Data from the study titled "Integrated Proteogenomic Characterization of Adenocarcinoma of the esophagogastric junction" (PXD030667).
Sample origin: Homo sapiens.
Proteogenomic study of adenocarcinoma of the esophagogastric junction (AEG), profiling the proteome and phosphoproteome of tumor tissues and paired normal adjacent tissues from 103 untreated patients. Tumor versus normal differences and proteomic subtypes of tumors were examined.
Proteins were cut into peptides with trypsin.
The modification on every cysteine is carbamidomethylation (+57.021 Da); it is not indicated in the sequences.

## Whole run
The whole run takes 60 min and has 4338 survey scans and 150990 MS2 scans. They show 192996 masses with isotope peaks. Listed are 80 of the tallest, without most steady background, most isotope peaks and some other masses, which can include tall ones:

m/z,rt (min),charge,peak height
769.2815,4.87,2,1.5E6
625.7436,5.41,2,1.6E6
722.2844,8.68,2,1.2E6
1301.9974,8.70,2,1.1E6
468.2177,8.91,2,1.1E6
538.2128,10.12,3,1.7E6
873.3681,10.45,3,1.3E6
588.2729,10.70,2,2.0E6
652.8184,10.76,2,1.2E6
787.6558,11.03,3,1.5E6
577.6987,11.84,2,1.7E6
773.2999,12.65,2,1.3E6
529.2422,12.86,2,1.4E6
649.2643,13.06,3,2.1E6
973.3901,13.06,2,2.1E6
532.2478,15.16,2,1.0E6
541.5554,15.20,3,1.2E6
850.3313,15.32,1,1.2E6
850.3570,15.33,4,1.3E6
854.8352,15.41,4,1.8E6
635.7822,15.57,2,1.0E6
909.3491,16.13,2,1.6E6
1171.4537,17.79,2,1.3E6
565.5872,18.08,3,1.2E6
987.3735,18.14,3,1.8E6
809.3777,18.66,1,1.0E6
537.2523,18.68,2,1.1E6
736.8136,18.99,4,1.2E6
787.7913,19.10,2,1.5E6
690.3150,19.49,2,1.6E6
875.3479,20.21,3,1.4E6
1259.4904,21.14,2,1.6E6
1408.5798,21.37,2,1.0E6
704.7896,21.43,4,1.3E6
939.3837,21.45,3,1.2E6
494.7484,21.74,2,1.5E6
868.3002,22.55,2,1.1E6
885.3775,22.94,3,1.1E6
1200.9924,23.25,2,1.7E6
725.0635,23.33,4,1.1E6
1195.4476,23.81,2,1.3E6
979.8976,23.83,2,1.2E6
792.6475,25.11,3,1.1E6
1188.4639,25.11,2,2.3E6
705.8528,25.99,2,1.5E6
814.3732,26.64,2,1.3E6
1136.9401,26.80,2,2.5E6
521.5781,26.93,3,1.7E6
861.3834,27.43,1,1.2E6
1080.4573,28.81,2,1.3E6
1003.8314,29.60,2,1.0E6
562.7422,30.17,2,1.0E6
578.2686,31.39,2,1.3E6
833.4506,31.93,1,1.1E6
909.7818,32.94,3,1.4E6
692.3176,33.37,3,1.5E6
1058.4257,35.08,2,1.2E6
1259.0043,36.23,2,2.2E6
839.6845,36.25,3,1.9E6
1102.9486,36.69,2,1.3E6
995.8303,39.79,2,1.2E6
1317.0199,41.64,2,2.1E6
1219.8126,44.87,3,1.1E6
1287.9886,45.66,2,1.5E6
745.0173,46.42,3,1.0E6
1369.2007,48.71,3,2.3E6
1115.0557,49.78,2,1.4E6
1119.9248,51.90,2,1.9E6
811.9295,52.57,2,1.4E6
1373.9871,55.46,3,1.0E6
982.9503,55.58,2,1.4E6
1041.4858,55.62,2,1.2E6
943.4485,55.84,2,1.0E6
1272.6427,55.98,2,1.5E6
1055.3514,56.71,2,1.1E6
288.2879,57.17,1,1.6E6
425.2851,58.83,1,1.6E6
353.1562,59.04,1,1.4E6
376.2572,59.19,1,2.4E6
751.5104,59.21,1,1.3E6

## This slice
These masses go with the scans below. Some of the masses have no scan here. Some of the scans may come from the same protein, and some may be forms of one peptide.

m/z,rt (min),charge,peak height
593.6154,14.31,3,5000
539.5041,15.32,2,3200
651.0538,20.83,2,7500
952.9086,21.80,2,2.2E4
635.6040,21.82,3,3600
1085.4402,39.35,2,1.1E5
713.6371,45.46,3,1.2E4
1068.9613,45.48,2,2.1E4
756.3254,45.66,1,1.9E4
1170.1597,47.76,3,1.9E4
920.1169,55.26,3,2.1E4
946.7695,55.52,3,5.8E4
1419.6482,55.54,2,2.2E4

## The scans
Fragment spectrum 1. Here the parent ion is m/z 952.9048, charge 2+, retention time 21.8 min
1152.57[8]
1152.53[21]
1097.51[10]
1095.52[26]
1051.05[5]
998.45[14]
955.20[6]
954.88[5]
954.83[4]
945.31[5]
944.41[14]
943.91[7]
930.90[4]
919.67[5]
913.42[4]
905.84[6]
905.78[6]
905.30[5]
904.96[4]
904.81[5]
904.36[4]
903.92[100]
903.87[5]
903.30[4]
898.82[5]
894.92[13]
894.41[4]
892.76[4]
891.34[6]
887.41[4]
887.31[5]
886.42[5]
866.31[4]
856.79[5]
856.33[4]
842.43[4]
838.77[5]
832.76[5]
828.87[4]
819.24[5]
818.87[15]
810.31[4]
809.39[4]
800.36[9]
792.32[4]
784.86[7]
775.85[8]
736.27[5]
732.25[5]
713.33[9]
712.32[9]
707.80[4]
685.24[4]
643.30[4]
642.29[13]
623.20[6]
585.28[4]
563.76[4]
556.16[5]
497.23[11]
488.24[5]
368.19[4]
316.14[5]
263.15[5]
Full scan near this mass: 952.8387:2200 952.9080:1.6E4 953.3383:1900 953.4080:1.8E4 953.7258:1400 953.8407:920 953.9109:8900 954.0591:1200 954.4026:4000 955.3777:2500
Interpreted peaks:
585.28  y5
642.29  y6
713.33  y7
800.36  y8
998.45  y10
1095.52  y11
1152.53  y12
810.31  b8
775.85  y16-NH3(2+)
818.87  y17-H3PO4(2+)
368.19  b4-H3PO4
497.23  b5-H3PO4
712.32  b8-H3PO4
809.39  b9-H3PO4
903.92  p-H3PO4(2+)
943.91  p-H2O(2+)
944.41  p-NH3(2+)
Likeliest peptide: GLS[Phospho]QEGTGPPTSAGEGHSR (0.65); else GLSQEGT[Phospho]GPPTSAGEGHSR (0.30)
Same sequence; the site is what is uncertain.

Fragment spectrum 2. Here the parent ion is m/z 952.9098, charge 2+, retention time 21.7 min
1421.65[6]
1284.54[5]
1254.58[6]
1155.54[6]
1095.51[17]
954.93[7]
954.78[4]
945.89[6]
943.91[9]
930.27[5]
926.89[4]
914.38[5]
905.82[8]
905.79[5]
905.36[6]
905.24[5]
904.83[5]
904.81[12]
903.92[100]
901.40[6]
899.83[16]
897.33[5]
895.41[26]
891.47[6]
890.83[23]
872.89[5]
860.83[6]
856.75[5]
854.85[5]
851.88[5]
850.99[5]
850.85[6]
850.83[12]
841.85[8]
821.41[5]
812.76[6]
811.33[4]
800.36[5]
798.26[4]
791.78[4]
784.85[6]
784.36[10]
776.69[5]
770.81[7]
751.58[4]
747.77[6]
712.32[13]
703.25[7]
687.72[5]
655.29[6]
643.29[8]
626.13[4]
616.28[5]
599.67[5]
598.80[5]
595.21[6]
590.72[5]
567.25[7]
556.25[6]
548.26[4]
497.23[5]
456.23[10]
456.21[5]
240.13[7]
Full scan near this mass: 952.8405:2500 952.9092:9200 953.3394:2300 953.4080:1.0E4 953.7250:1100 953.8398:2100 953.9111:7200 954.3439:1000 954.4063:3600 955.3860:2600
Interpreted peaks:
456.23  y4
800.36  y8
901.40  y9
1095.51  y11
548.26  y11(2+)
784.36  y16(2+)
595.21  b5
1421.65  y15-H2O
240.13  b3-H3PO4
497.23  b5-H3PO4
655.29  b7-H3PO4
712.32  b8-H3PO4
903.92  p-H3PO4(2+)
943.91  p-H2O(2+)
Likeliest peptide: GLS[Phospho]QEGTGPPTSAGEGHSR (0.90)

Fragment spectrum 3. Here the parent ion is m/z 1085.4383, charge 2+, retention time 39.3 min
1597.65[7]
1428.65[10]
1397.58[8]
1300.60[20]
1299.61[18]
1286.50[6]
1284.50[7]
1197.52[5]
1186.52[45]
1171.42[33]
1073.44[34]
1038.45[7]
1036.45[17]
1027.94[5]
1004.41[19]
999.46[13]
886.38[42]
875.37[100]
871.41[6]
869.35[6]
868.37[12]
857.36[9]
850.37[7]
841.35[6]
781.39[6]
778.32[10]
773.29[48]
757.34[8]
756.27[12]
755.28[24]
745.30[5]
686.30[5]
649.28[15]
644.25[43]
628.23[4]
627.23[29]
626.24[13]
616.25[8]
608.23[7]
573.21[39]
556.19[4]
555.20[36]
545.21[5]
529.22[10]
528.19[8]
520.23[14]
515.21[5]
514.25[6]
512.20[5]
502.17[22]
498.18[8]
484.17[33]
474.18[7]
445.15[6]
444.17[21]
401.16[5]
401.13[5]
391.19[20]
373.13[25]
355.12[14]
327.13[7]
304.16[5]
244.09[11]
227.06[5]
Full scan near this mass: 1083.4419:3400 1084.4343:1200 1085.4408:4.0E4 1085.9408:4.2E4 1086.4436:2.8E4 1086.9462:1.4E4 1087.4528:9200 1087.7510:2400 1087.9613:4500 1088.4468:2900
Interpreted peaks:
304.16  y2
391.19  y3
520.23  y4
649.28  y5
778.32  y6
875.37  y7
1004.41  y8
1171.42  y9
1284.50  y10
1397.58  y11
1597.65  y13
373.13  b3
502.17  b4
573.21  b5
644.25  b6
773.29  b7
886.38  b8
999.46  b9
857.36  y7-H2O
1073.44  y9-H3PO4
1186.52  y10-H3PO4
1299.61  y11-H3PO4
1428.65  y12-H3PO4
355.12  b3-H2O
484.17  b4-H2O
555.20  b5-H2O
556.19  b5-NH3
626.24  b6-H2O
627.23  b6-NH3
755.28  b7-H2O
756.27  b7-NH3
868.37  b8-H2O
869.35  b8-NH3
1197.52  b11-H3PO4
616.25  a6
745.30  a7
1036.45  p-H3PO4(2+)
244.09  DQ internal
401.16  EAAE internal
444.17  DQEA internal
1300.60  y11-H3PO4 M+1
Likeliest peptide: EDQEAAELLS[Phospho]EPEEESER (0.99)

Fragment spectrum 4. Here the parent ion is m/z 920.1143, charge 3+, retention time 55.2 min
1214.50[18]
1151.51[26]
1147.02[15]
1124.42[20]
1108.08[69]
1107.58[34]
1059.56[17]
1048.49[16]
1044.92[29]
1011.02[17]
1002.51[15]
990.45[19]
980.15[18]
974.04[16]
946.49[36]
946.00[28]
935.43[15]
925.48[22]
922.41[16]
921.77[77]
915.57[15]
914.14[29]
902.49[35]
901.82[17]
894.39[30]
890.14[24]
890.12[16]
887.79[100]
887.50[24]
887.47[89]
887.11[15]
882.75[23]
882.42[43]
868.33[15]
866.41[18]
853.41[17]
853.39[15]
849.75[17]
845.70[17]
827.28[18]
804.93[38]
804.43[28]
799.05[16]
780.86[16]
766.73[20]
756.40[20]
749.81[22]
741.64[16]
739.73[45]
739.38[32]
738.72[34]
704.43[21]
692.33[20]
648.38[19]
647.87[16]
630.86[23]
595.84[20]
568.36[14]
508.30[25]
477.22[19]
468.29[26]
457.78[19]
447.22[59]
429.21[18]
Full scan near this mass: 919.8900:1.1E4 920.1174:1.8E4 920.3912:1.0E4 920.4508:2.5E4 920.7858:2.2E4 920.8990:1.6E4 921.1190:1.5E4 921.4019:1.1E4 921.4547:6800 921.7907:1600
Interpreted peaks:
468.29  y4
704.43  y6
457.78  y8(2+)
508.30  y9(2+)
630.86  y12(2+)
804.43  y15(2+)
902.49  y17(2+)
946.00  y18(2+)
1107.58  y21(2+)
853.41  y23(3+)
882.42  y24(3+)
868.33  b7
1151.51  b10
447.22  b4-H3PO4
887.47  p-H3PO4(3+)
804.93  y15(2+) M+1
946.49  y18(2+) M+1
1108.08  y21(2+) M+1
Likeliest peptide: ISYT[Phospho]PPESPVPSYASSTPLHVPVPR (0.60); else IS[Phospho]YTPPESPVPSYASSTPLHVPVPR (0.30)
Same sequence; the site is what is uncertain.

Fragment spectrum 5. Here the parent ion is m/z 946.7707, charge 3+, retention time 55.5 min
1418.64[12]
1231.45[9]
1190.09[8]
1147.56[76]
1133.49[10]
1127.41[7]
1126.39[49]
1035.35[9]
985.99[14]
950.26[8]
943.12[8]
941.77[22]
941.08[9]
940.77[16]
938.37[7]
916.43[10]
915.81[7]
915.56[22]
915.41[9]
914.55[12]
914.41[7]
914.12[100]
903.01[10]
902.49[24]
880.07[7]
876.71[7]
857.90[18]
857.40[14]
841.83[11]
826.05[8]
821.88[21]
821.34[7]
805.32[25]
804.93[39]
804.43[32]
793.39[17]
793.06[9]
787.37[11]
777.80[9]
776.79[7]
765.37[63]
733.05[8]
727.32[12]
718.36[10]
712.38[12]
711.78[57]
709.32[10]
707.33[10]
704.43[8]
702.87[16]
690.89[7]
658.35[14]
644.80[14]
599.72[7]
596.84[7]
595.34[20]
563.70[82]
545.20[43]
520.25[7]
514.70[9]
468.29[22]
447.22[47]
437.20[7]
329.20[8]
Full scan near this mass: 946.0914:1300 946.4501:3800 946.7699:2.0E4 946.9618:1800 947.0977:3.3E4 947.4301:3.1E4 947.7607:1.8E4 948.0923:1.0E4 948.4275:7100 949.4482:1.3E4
Interpreted peaks:
468.29  y4
704.43  y6
914.55  y8
595.34  y11(2+)
712.38  y13(2+)
804.43  y15(2+)
902.49  y17(2+)
985.99  y18(2+)
1147.56  y21(2+)
545.20  b4
1035.35  b8
1231.45  b10
447.22  b4-H3PO4
1133.49  b10-H3PO4
914.12  p-H3PO4(3+)
940.77  p-H2O(3+)
804.93  y15(2+) M+1
Likeliest peptide: IS[Phospho]YTPPES[Phospho]PVPSYASSTPLHVPVPR (0.60); else ISYT[Phospho]PPES[Phospho]PVPSYASSTPLHVPVPR (0.30)
Same sequence; the site is what is uncertain.

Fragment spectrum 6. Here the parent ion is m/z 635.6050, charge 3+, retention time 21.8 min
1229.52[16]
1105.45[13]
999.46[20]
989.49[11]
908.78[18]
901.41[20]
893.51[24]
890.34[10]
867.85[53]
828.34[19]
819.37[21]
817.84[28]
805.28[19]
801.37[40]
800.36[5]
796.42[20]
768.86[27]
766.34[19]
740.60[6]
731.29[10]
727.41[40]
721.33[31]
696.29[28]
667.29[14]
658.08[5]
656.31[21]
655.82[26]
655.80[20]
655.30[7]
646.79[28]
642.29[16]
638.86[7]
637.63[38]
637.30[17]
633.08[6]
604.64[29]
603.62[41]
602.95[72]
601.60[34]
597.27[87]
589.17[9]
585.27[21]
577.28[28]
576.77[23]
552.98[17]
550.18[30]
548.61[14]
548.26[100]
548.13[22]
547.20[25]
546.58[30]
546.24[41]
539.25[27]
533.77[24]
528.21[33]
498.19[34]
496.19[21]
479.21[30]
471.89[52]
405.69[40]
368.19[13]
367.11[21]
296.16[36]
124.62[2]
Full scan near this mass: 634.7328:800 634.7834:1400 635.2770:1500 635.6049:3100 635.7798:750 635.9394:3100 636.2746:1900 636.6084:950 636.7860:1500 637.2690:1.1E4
The same neutral mass as scan 2, in a different charge state and at about the same time. Shared peaks include scan 2's y8, y9 and y11(2+).
Interpreted peaks:
585.27  y5
642.29  y6
800.36  y8
901.41  y9
548.26  y11(2+)
576.77  y12(2+)
655.80  y14(2+)
867.85  y17(2+)
1105.45  b11
696.29  y7-NH3
539.25  y11-H2O(2+)
646.79  y14-H2O(2+)
368.19  b4-H3PO4
655.30  b7-H3PO4
602.95  p-H3PO4(3+)
296.16  PPT internal
656.31  y14(2+) M+1
Likeliest peptide: GLS[Phospho]QEGTGPPTSAGEGHSR (0.90); else GLSQEGT[Phospho]GPPTSAGEGHSR (0.05)
Same sequence; the site is what is uncertain.

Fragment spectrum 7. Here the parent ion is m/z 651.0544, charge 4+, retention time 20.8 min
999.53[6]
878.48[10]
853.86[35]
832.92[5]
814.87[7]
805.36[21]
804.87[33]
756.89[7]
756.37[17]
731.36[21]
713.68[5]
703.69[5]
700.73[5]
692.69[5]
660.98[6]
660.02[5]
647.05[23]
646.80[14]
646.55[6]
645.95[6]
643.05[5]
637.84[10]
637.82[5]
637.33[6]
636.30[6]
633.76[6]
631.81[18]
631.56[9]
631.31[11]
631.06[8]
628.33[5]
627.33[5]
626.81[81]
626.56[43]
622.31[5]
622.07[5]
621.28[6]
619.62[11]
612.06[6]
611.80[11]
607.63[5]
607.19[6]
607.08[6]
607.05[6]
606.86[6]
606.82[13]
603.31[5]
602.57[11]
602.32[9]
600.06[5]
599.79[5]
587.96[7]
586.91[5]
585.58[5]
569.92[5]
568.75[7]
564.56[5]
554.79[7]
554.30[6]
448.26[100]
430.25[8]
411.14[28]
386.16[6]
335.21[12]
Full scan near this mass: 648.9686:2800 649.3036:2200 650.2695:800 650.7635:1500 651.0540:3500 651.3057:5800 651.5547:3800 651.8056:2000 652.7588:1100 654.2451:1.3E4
Interpreted peaks:
335.21  y5(2+)
448.26  y7(2+)
554.30  y9(2+)
660.98  y16(3+)
411.14  b3
621.28  b5
853.86  b14(2+)
878.48  y7-NH3
637.33  y11-H3PO4(2+)
805.36  b7-H2O
804.87  b14-H3PO4(2+)
626.56  p-H3PO4(4+)
646.55  p-H2O(4+)
646.80  p-NH3(4+)
554.79  y9(2+) M+1
626.81  p-H3PO4(4+) M+1
647.05  p-NH3(4+) M+1
Likeliest peptide: SRS[Phospho]PITTNHRPS[Phospho]PDPEQRPLR (0.60); else S[Phospho]RSPITTNHRPS[Phospho]PDPEQRPLR (0.10); else SRS[Phospho]PIT[Phospho]TNHRPSPDPEQRPLR (0.05); else SRS[Phospho]PITT[Phospho]NHRPSPDPEQRPLR (0.05)
Same sequence; the site is what is uncertain.

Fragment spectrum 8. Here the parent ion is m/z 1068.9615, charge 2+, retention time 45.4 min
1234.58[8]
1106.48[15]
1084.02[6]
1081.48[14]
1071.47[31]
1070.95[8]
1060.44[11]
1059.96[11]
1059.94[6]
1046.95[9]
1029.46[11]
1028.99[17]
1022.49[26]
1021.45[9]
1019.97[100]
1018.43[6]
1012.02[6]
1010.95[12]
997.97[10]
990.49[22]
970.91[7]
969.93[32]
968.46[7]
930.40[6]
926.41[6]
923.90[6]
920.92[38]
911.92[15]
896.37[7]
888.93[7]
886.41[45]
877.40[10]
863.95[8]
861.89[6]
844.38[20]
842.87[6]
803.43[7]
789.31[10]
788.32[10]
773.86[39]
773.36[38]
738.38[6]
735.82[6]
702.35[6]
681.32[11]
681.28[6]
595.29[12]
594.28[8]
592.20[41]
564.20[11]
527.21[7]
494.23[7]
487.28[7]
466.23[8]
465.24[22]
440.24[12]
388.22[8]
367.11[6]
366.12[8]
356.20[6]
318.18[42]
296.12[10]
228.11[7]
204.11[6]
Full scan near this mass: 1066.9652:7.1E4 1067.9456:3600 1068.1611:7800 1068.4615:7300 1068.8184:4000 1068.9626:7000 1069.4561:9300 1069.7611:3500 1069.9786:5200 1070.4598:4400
Interpreted peaks:
318.18  y3
465.24  y4
594.28  y5
681.32  y6
844.38  y7
1106.48  y9
1234.58  y10
773.36  y13(2+)
886.41  y15(2+)
969.93  y16(2+)
1018.43  y17(2+)
592.20  b5
788.32  b7
877.40  y15-H2O(2+)
920.92  y16-H3PO4(2+)
494.23  b5-H3PO4
1019.97  p-H3PO4(2+)
1059.96  p-H2O(2+)
1060.44  p-NH3(2+)
527.21  FYSE internal
702.35  PVDKDF internal
773.86  y13(2+) M+1
Likeliest peptide: TPS[Phospho]PEPVDKDFYSEFGNK (0.85); else T[Phospho]PSPEPVDKDFYSEFGNK (0.15)
Same sequence; the site is what is uncertain.

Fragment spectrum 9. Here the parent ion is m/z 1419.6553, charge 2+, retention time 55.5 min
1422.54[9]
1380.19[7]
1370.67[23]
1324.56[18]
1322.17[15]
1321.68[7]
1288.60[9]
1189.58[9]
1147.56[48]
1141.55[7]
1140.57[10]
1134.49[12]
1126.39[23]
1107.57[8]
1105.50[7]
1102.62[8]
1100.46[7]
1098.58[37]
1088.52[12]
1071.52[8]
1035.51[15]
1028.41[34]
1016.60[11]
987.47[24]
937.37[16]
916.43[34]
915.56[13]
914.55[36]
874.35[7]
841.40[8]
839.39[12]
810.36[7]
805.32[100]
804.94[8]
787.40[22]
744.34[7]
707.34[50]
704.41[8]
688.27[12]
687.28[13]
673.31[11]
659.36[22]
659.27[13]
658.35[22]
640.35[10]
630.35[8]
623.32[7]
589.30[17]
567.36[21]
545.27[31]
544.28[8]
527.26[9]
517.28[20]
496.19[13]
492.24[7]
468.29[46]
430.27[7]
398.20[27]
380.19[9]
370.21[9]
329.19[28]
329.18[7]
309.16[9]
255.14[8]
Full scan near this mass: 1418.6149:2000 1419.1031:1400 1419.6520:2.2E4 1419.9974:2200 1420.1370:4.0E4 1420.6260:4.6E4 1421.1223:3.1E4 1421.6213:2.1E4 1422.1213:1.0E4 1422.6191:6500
Interpreted peaks:
468.29  y4
567.36  y5
704.41  y6
914.55  y8
1102.62  y10
1147.56  y21(2+)
255.14  y2-NH3
1098.58  y21-H3PO4(2+)
544.28  b5-H3PO4
937.37  b8-H2O
1370.67  p-H3PO4(2+)
Likeliest peptide: ISYT[Phospho]PPESPVPSYAS[Phospho]STPLHVPVPR (0.20); else ISYT[Phospho]PPES[Phospho]PVPSYASSTPLHVPVPR (0.15); else IS[Phospho]YTPPESPVPSYAS[Phospho]STPLHVPVPR (0.10); else ISYT[Phospho]PPESPVPS[Phospho]YASSTPLHVPVPR (0.05)
Same sequence; the site is what is uncertain.

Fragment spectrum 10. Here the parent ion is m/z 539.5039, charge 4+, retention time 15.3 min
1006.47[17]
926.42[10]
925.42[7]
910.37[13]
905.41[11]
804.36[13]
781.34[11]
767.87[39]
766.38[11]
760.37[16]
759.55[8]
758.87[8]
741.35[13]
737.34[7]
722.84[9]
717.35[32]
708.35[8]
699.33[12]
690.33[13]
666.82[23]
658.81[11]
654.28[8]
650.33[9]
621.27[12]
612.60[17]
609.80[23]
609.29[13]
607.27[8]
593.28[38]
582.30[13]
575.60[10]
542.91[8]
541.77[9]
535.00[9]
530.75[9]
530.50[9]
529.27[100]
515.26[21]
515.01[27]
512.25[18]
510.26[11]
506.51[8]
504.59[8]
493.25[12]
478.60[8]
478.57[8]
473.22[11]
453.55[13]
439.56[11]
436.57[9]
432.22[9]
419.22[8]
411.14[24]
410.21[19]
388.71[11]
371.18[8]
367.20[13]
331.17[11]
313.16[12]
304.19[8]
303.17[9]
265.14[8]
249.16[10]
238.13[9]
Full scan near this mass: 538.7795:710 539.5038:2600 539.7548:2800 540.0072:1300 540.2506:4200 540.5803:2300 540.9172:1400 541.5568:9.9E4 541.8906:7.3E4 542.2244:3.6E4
Interpreted peaks:
303.17  y2
432.22  y3
529.27  y4
265.14  y4(2+)
741.35  y6
371.18  y6(2+)
925.42  y8
609.80  y10(2+)
666.82  y11(2+)
717.35  y12(2+)
478.57  y12(3+)
767.87  y13(2+)
512.25  y13(3+)
582.30  y15(3+)
411.14  b3
621.27  b5
542.91  b14(3+)
708.35  y12-H2O(2+)
758.87  y13-H2O(2+)
313.16  b3-H3PO4
410.21  b4-H3PO4
607.27  b10-NH3(2+)
699.33  b12-NH3(2+)
593.28  a5
515.01  p-H3PO4(4+)
535.00  p-H2O(4+)
515.26  p-H3PO4(4+) M+1
Likeliest peptide: SRS[Phospho]PITTNHRPSPDPEQR (0.80); else S[Phospho]RSPITTNHRPSPDPEQR (0.15)
Same sequence; the site is what is uncertain.

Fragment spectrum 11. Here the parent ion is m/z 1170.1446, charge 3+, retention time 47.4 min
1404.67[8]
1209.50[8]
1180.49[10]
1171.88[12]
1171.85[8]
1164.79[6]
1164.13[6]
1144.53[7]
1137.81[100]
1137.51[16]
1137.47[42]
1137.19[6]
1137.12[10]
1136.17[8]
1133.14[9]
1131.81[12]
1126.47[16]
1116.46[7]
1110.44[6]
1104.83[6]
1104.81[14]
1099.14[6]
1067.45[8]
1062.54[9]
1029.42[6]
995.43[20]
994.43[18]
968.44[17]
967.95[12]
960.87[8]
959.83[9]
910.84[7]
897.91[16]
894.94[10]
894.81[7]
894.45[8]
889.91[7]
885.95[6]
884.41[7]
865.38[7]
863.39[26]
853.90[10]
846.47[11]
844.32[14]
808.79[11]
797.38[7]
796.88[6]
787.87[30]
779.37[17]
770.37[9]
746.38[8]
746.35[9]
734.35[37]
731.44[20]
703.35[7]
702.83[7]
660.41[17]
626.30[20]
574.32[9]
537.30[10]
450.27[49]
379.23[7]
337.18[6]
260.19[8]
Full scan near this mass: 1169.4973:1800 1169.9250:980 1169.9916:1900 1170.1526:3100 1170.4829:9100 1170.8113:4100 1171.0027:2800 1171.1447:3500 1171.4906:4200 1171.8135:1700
Interpreted peaks:
260.19  y2
574.32  y5
734.35  y6
863.39  y7
994.43  y8
1180.49  y10
379.23  b4
450.27  b5
660.41  b7
731.44  b8
846.47  b9
1062.54  b11
1404.67  b14
808.79  y14-H3PO4(2+)
844.32  y15-H3PO4(2+)
1137.47  p-H3PO4(3+)
1164.13  p-H2O(3+)
337.18  PPAA internal
995.43  y8 M+1
1137.81  p-H3PO4(3+) M+1
Likeliest peptide: LPPAAPIADSENNNSTMAS[Phospho]AS[Phospho]EGEMECGQELK (0.85)

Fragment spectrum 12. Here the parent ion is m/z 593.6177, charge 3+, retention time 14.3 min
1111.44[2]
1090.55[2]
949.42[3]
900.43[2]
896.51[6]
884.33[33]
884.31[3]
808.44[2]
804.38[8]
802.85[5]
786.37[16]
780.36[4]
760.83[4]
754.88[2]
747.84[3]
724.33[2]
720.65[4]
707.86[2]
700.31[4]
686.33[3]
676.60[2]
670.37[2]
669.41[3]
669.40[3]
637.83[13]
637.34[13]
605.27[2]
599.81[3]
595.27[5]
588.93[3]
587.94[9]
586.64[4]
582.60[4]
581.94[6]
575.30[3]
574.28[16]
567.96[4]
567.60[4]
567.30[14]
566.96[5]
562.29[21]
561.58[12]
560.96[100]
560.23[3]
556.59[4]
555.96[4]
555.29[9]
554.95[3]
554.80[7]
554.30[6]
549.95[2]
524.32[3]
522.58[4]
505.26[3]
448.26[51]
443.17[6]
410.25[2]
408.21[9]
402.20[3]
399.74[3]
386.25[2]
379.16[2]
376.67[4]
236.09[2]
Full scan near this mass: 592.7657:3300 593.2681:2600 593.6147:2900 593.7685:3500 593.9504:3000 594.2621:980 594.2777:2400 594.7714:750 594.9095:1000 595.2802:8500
Interpreted peaks:
669.41  y5
448.26  y7(2+)
554.30  y9(2+)
408.21  b3
505.26  b4
884.33  b7
1090.55  y9-NH3
637.34  y11-H3PO4(2+)
574.28  b5-H3PO4
786.37  b7-H3PO4
560.96  p-H3PO4(3+)
587.94  p-NH3(3+)
554.80  y9(2+) M+1
637.83  y11-H3PO4(2+) M+1
Likeliest peptide: NHRPS[Phospho]PDPEQRPLR (0.75)

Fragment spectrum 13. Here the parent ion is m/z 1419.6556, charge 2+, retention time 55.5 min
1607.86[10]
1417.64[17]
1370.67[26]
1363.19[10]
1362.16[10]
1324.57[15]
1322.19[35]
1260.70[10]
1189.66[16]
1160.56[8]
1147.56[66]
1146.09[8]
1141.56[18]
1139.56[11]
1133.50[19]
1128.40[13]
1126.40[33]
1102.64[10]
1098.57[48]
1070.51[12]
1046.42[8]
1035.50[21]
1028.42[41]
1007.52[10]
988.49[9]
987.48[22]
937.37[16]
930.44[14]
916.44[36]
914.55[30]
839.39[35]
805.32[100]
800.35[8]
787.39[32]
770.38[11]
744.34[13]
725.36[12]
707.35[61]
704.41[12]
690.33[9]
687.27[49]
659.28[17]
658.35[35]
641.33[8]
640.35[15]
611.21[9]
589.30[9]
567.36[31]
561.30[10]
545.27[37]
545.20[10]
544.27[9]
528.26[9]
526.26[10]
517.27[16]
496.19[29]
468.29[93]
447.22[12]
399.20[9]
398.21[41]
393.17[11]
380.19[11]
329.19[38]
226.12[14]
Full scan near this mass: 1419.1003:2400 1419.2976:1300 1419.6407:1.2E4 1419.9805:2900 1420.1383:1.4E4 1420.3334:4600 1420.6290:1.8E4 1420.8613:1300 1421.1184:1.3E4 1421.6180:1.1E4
Interpreted peaks:
468.29  y4
567.36  y5
704.41  y6
914.55  y8
1102.64  y10
1189.66  y11
1260.70  y12
1607.86  y15
1147.56  y21(2+)
545.20  b4
1098.57  y21-H3PO4(2+)
447.22  b4-H3PO4
641.33  b6-H3PO4
770.38  b7-H3PO4
937.37  b8-H3PO4
1133.50  b10-H3PO4
1370.67  p-H3PO4(2+)
687.27  PPES[Phospho]PV internal
Likeliest peptide: ISYT[Phospho]PPES[Phospho]PVPSYASSTPLHVPVPR (0.65); else IS[Phospho]YTPPES[Phospho]PVPSYASSTPLHVPVPR (0.30)
Same sequence; the site is what is uncertain.

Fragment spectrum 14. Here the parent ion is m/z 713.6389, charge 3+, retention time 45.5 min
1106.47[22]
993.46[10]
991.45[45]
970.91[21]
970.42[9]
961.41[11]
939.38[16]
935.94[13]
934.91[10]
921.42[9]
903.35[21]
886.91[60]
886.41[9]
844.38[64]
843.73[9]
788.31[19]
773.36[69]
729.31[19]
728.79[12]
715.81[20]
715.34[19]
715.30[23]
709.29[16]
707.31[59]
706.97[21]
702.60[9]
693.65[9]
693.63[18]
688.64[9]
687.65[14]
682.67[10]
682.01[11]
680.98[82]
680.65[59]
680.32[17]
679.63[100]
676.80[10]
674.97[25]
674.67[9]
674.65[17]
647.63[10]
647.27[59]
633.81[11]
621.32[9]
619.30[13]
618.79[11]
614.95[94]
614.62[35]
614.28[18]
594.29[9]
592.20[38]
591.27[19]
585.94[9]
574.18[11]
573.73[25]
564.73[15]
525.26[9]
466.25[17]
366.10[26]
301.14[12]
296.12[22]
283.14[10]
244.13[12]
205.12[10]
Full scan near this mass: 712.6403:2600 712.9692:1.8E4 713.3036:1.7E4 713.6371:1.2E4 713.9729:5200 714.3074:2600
Interpreted peaks:
594.29  y5
844.38  y7
991.45  y8
1106.47  y9
773.36  y13(2+)
886.41  y15(2+)
366.10  b3
592.20  b5
788.31  b7
903.35  b8
573.73  b10(2+)
647.27  b11(2+)
728.79  b12(2+)
244.13  y2-NH3
301.14  y3-NH3
921.42  y16-NH3(2+)
574.18  b5-H2O
591.27  b6-H3PO4
564.73  b10-H2O(2+)
680.32  p-H3PO4(3+)
706.97  p-H2O(3+)
707.31  p-NH3(3+)
680.65  p-H3PO4(3+) M+1
680.98  p-H3PO4(3+) M+2
886.91  y15(2+) M+1
Likeliest peptide: T[Phospho]PSPEPVDKDFYSEFGNK selected as M+2 (0.60); else TPS[Phospho]PEPVDKDFYSEFGNK selected as M+2 (0.30)
Same sequence; the site is what is uncertain.

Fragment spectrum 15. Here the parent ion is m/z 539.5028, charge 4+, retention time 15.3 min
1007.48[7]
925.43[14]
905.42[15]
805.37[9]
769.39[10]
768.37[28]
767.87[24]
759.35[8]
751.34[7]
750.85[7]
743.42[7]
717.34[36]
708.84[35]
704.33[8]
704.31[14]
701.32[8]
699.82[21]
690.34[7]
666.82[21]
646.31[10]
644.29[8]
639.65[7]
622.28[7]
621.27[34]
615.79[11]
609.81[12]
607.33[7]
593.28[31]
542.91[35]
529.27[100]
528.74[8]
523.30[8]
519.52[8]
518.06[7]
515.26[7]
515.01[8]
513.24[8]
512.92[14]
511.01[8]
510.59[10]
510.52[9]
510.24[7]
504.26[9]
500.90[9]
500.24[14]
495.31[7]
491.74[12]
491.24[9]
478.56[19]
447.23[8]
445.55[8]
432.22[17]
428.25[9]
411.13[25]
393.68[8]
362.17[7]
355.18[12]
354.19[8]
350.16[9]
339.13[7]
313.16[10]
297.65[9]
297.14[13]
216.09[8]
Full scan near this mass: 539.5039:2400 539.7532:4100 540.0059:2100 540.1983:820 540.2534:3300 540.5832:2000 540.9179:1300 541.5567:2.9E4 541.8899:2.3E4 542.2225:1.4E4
Interpreted peaks:
432.22  y3
529.27  y4
644.29  y5
925.43  y8
609.81  y10(2+)
666.82  y11(2+)
717.34  y12(2+)
478.56  y12(3+)
767.87  y13(2+)
411.13  b3
621.27  b5
615.79  b10(2+)
542.91  b14(3+)
362.17  y6-H2O(2+)
708.84  y12-NH3(2+)
759.35  y13-NH3(2+)
313.16  b3-H3PO4
523.30  b5-H3PO4
704.31  b6-H2O
805.37  b7-H2O
593.28  a5
515.01  p-H3PO4(4+)
515.26  p-H3PO4(4+) M+1
768.37  y13(2+) M+1
Likeliest peptide: SRS[Phospho]PITTNHRPSPDPEQR (0.80); else S[Phospho]RSPITTNHRPSPDPEQR (0.10)
Same sequence; the site is what is uncertain.

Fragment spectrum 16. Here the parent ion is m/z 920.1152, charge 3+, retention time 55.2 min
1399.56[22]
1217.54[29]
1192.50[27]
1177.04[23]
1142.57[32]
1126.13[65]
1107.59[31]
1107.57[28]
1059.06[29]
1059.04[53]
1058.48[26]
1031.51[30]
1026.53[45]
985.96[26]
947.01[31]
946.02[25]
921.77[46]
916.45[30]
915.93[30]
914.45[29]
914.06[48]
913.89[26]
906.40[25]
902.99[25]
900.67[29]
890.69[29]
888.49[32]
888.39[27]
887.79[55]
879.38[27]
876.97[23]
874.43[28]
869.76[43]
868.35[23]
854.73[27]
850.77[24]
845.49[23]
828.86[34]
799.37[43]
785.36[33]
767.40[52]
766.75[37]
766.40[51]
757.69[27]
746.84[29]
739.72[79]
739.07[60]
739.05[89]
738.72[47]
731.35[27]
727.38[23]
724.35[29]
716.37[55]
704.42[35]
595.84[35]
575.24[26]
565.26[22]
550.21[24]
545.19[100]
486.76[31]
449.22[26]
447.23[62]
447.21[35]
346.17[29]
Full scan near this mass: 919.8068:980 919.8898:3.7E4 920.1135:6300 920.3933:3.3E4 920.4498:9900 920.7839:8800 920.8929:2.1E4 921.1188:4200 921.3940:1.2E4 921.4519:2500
Interpreted peaks:
704.42  y6
946.02  y18(2+)
1059.06  y20(2+)
1107.59  y21(2+)
545.19  b4
868.35  b7
447.23  b4-H3PO4
914.45  p-NH3(3+)
Likeliest peptide: ISYT[Phospho]PPESPVPSYASSTPLHVPVPR (0.35); else IS[Phospho]YTPPESPVPSYASSTPLHVPVPR (0.25)
Same sequence; the site is what is uncertain.

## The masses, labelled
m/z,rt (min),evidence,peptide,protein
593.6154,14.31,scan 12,NHRPS[Phospho]PDPEQRPLR (uncertain),"ETV6, if the peptide is right"
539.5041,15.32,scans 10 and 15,SRS[Phospho]PITTNHRPSPDPEQR (site uncertain),ETV6
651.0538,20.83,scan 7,SRS[Phospho]PITTNHRPS[Phospho]PDPEQRPLR (site uncertain),ETV6
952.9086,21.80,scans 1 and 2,GLS[Phospho]QEGTGPPTSAGEGHSR,RNF213
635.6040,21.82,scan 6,GLS[Phospho]QEGTGPPTSAGEGHSR (site uncertain),RNF213
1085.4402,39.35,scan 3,EDQEAAELLS[Phospho]EPEEESER,RNF213
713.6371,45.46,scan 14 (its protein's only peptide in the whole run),T[Phospho]PSPEPVDKDFYSEFGNK selected as M+2 (site uncertain),NISCH (rests on one peptide)
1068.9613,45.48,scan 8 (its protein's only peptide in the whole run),TPS[Phospho]PEPVDKDFYSEFGNK (site uncertain),NISCH (rests on one peptide)
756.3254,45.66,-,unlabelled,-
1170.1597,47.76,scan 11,LPPAAPIADSENNNSTMAS[Phospho]AS[Phospho]EGEMECGQELK,RNF213
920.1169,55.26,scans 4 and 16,ISYT[Phospho]PPESPVPSYASSTPLHVPVPR (site uncertain),ETV6
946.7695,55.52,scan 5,IS[Phospho]YTPPES[Phospho]PVPSYASSTPLHVPVPR (site uncertain),ETV6
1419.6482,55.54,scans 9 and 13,ISYT[Phospho]PPES[Phospho]PVPSYASSTPLHVPVPR (site uncertain),ETV6

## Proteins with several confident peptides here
- Scans 1, 2, 3, 6 and 11: 3 peptides of E3 ubiquitin-protein ligase RNF213 (RNF213, Q63HN8). These scans cover residues 25-56, 215-233 and 1249-1266 of its 5207 residues.
- Scans 4, 5, 7, 10, 13 and 15: 3 peptides of Transcription factor ETV6 (ETV6, P41212). These scans cover residues 15-39 and 182-202 of its 452 residues. Scans 9, 12 and 16 may belong here too.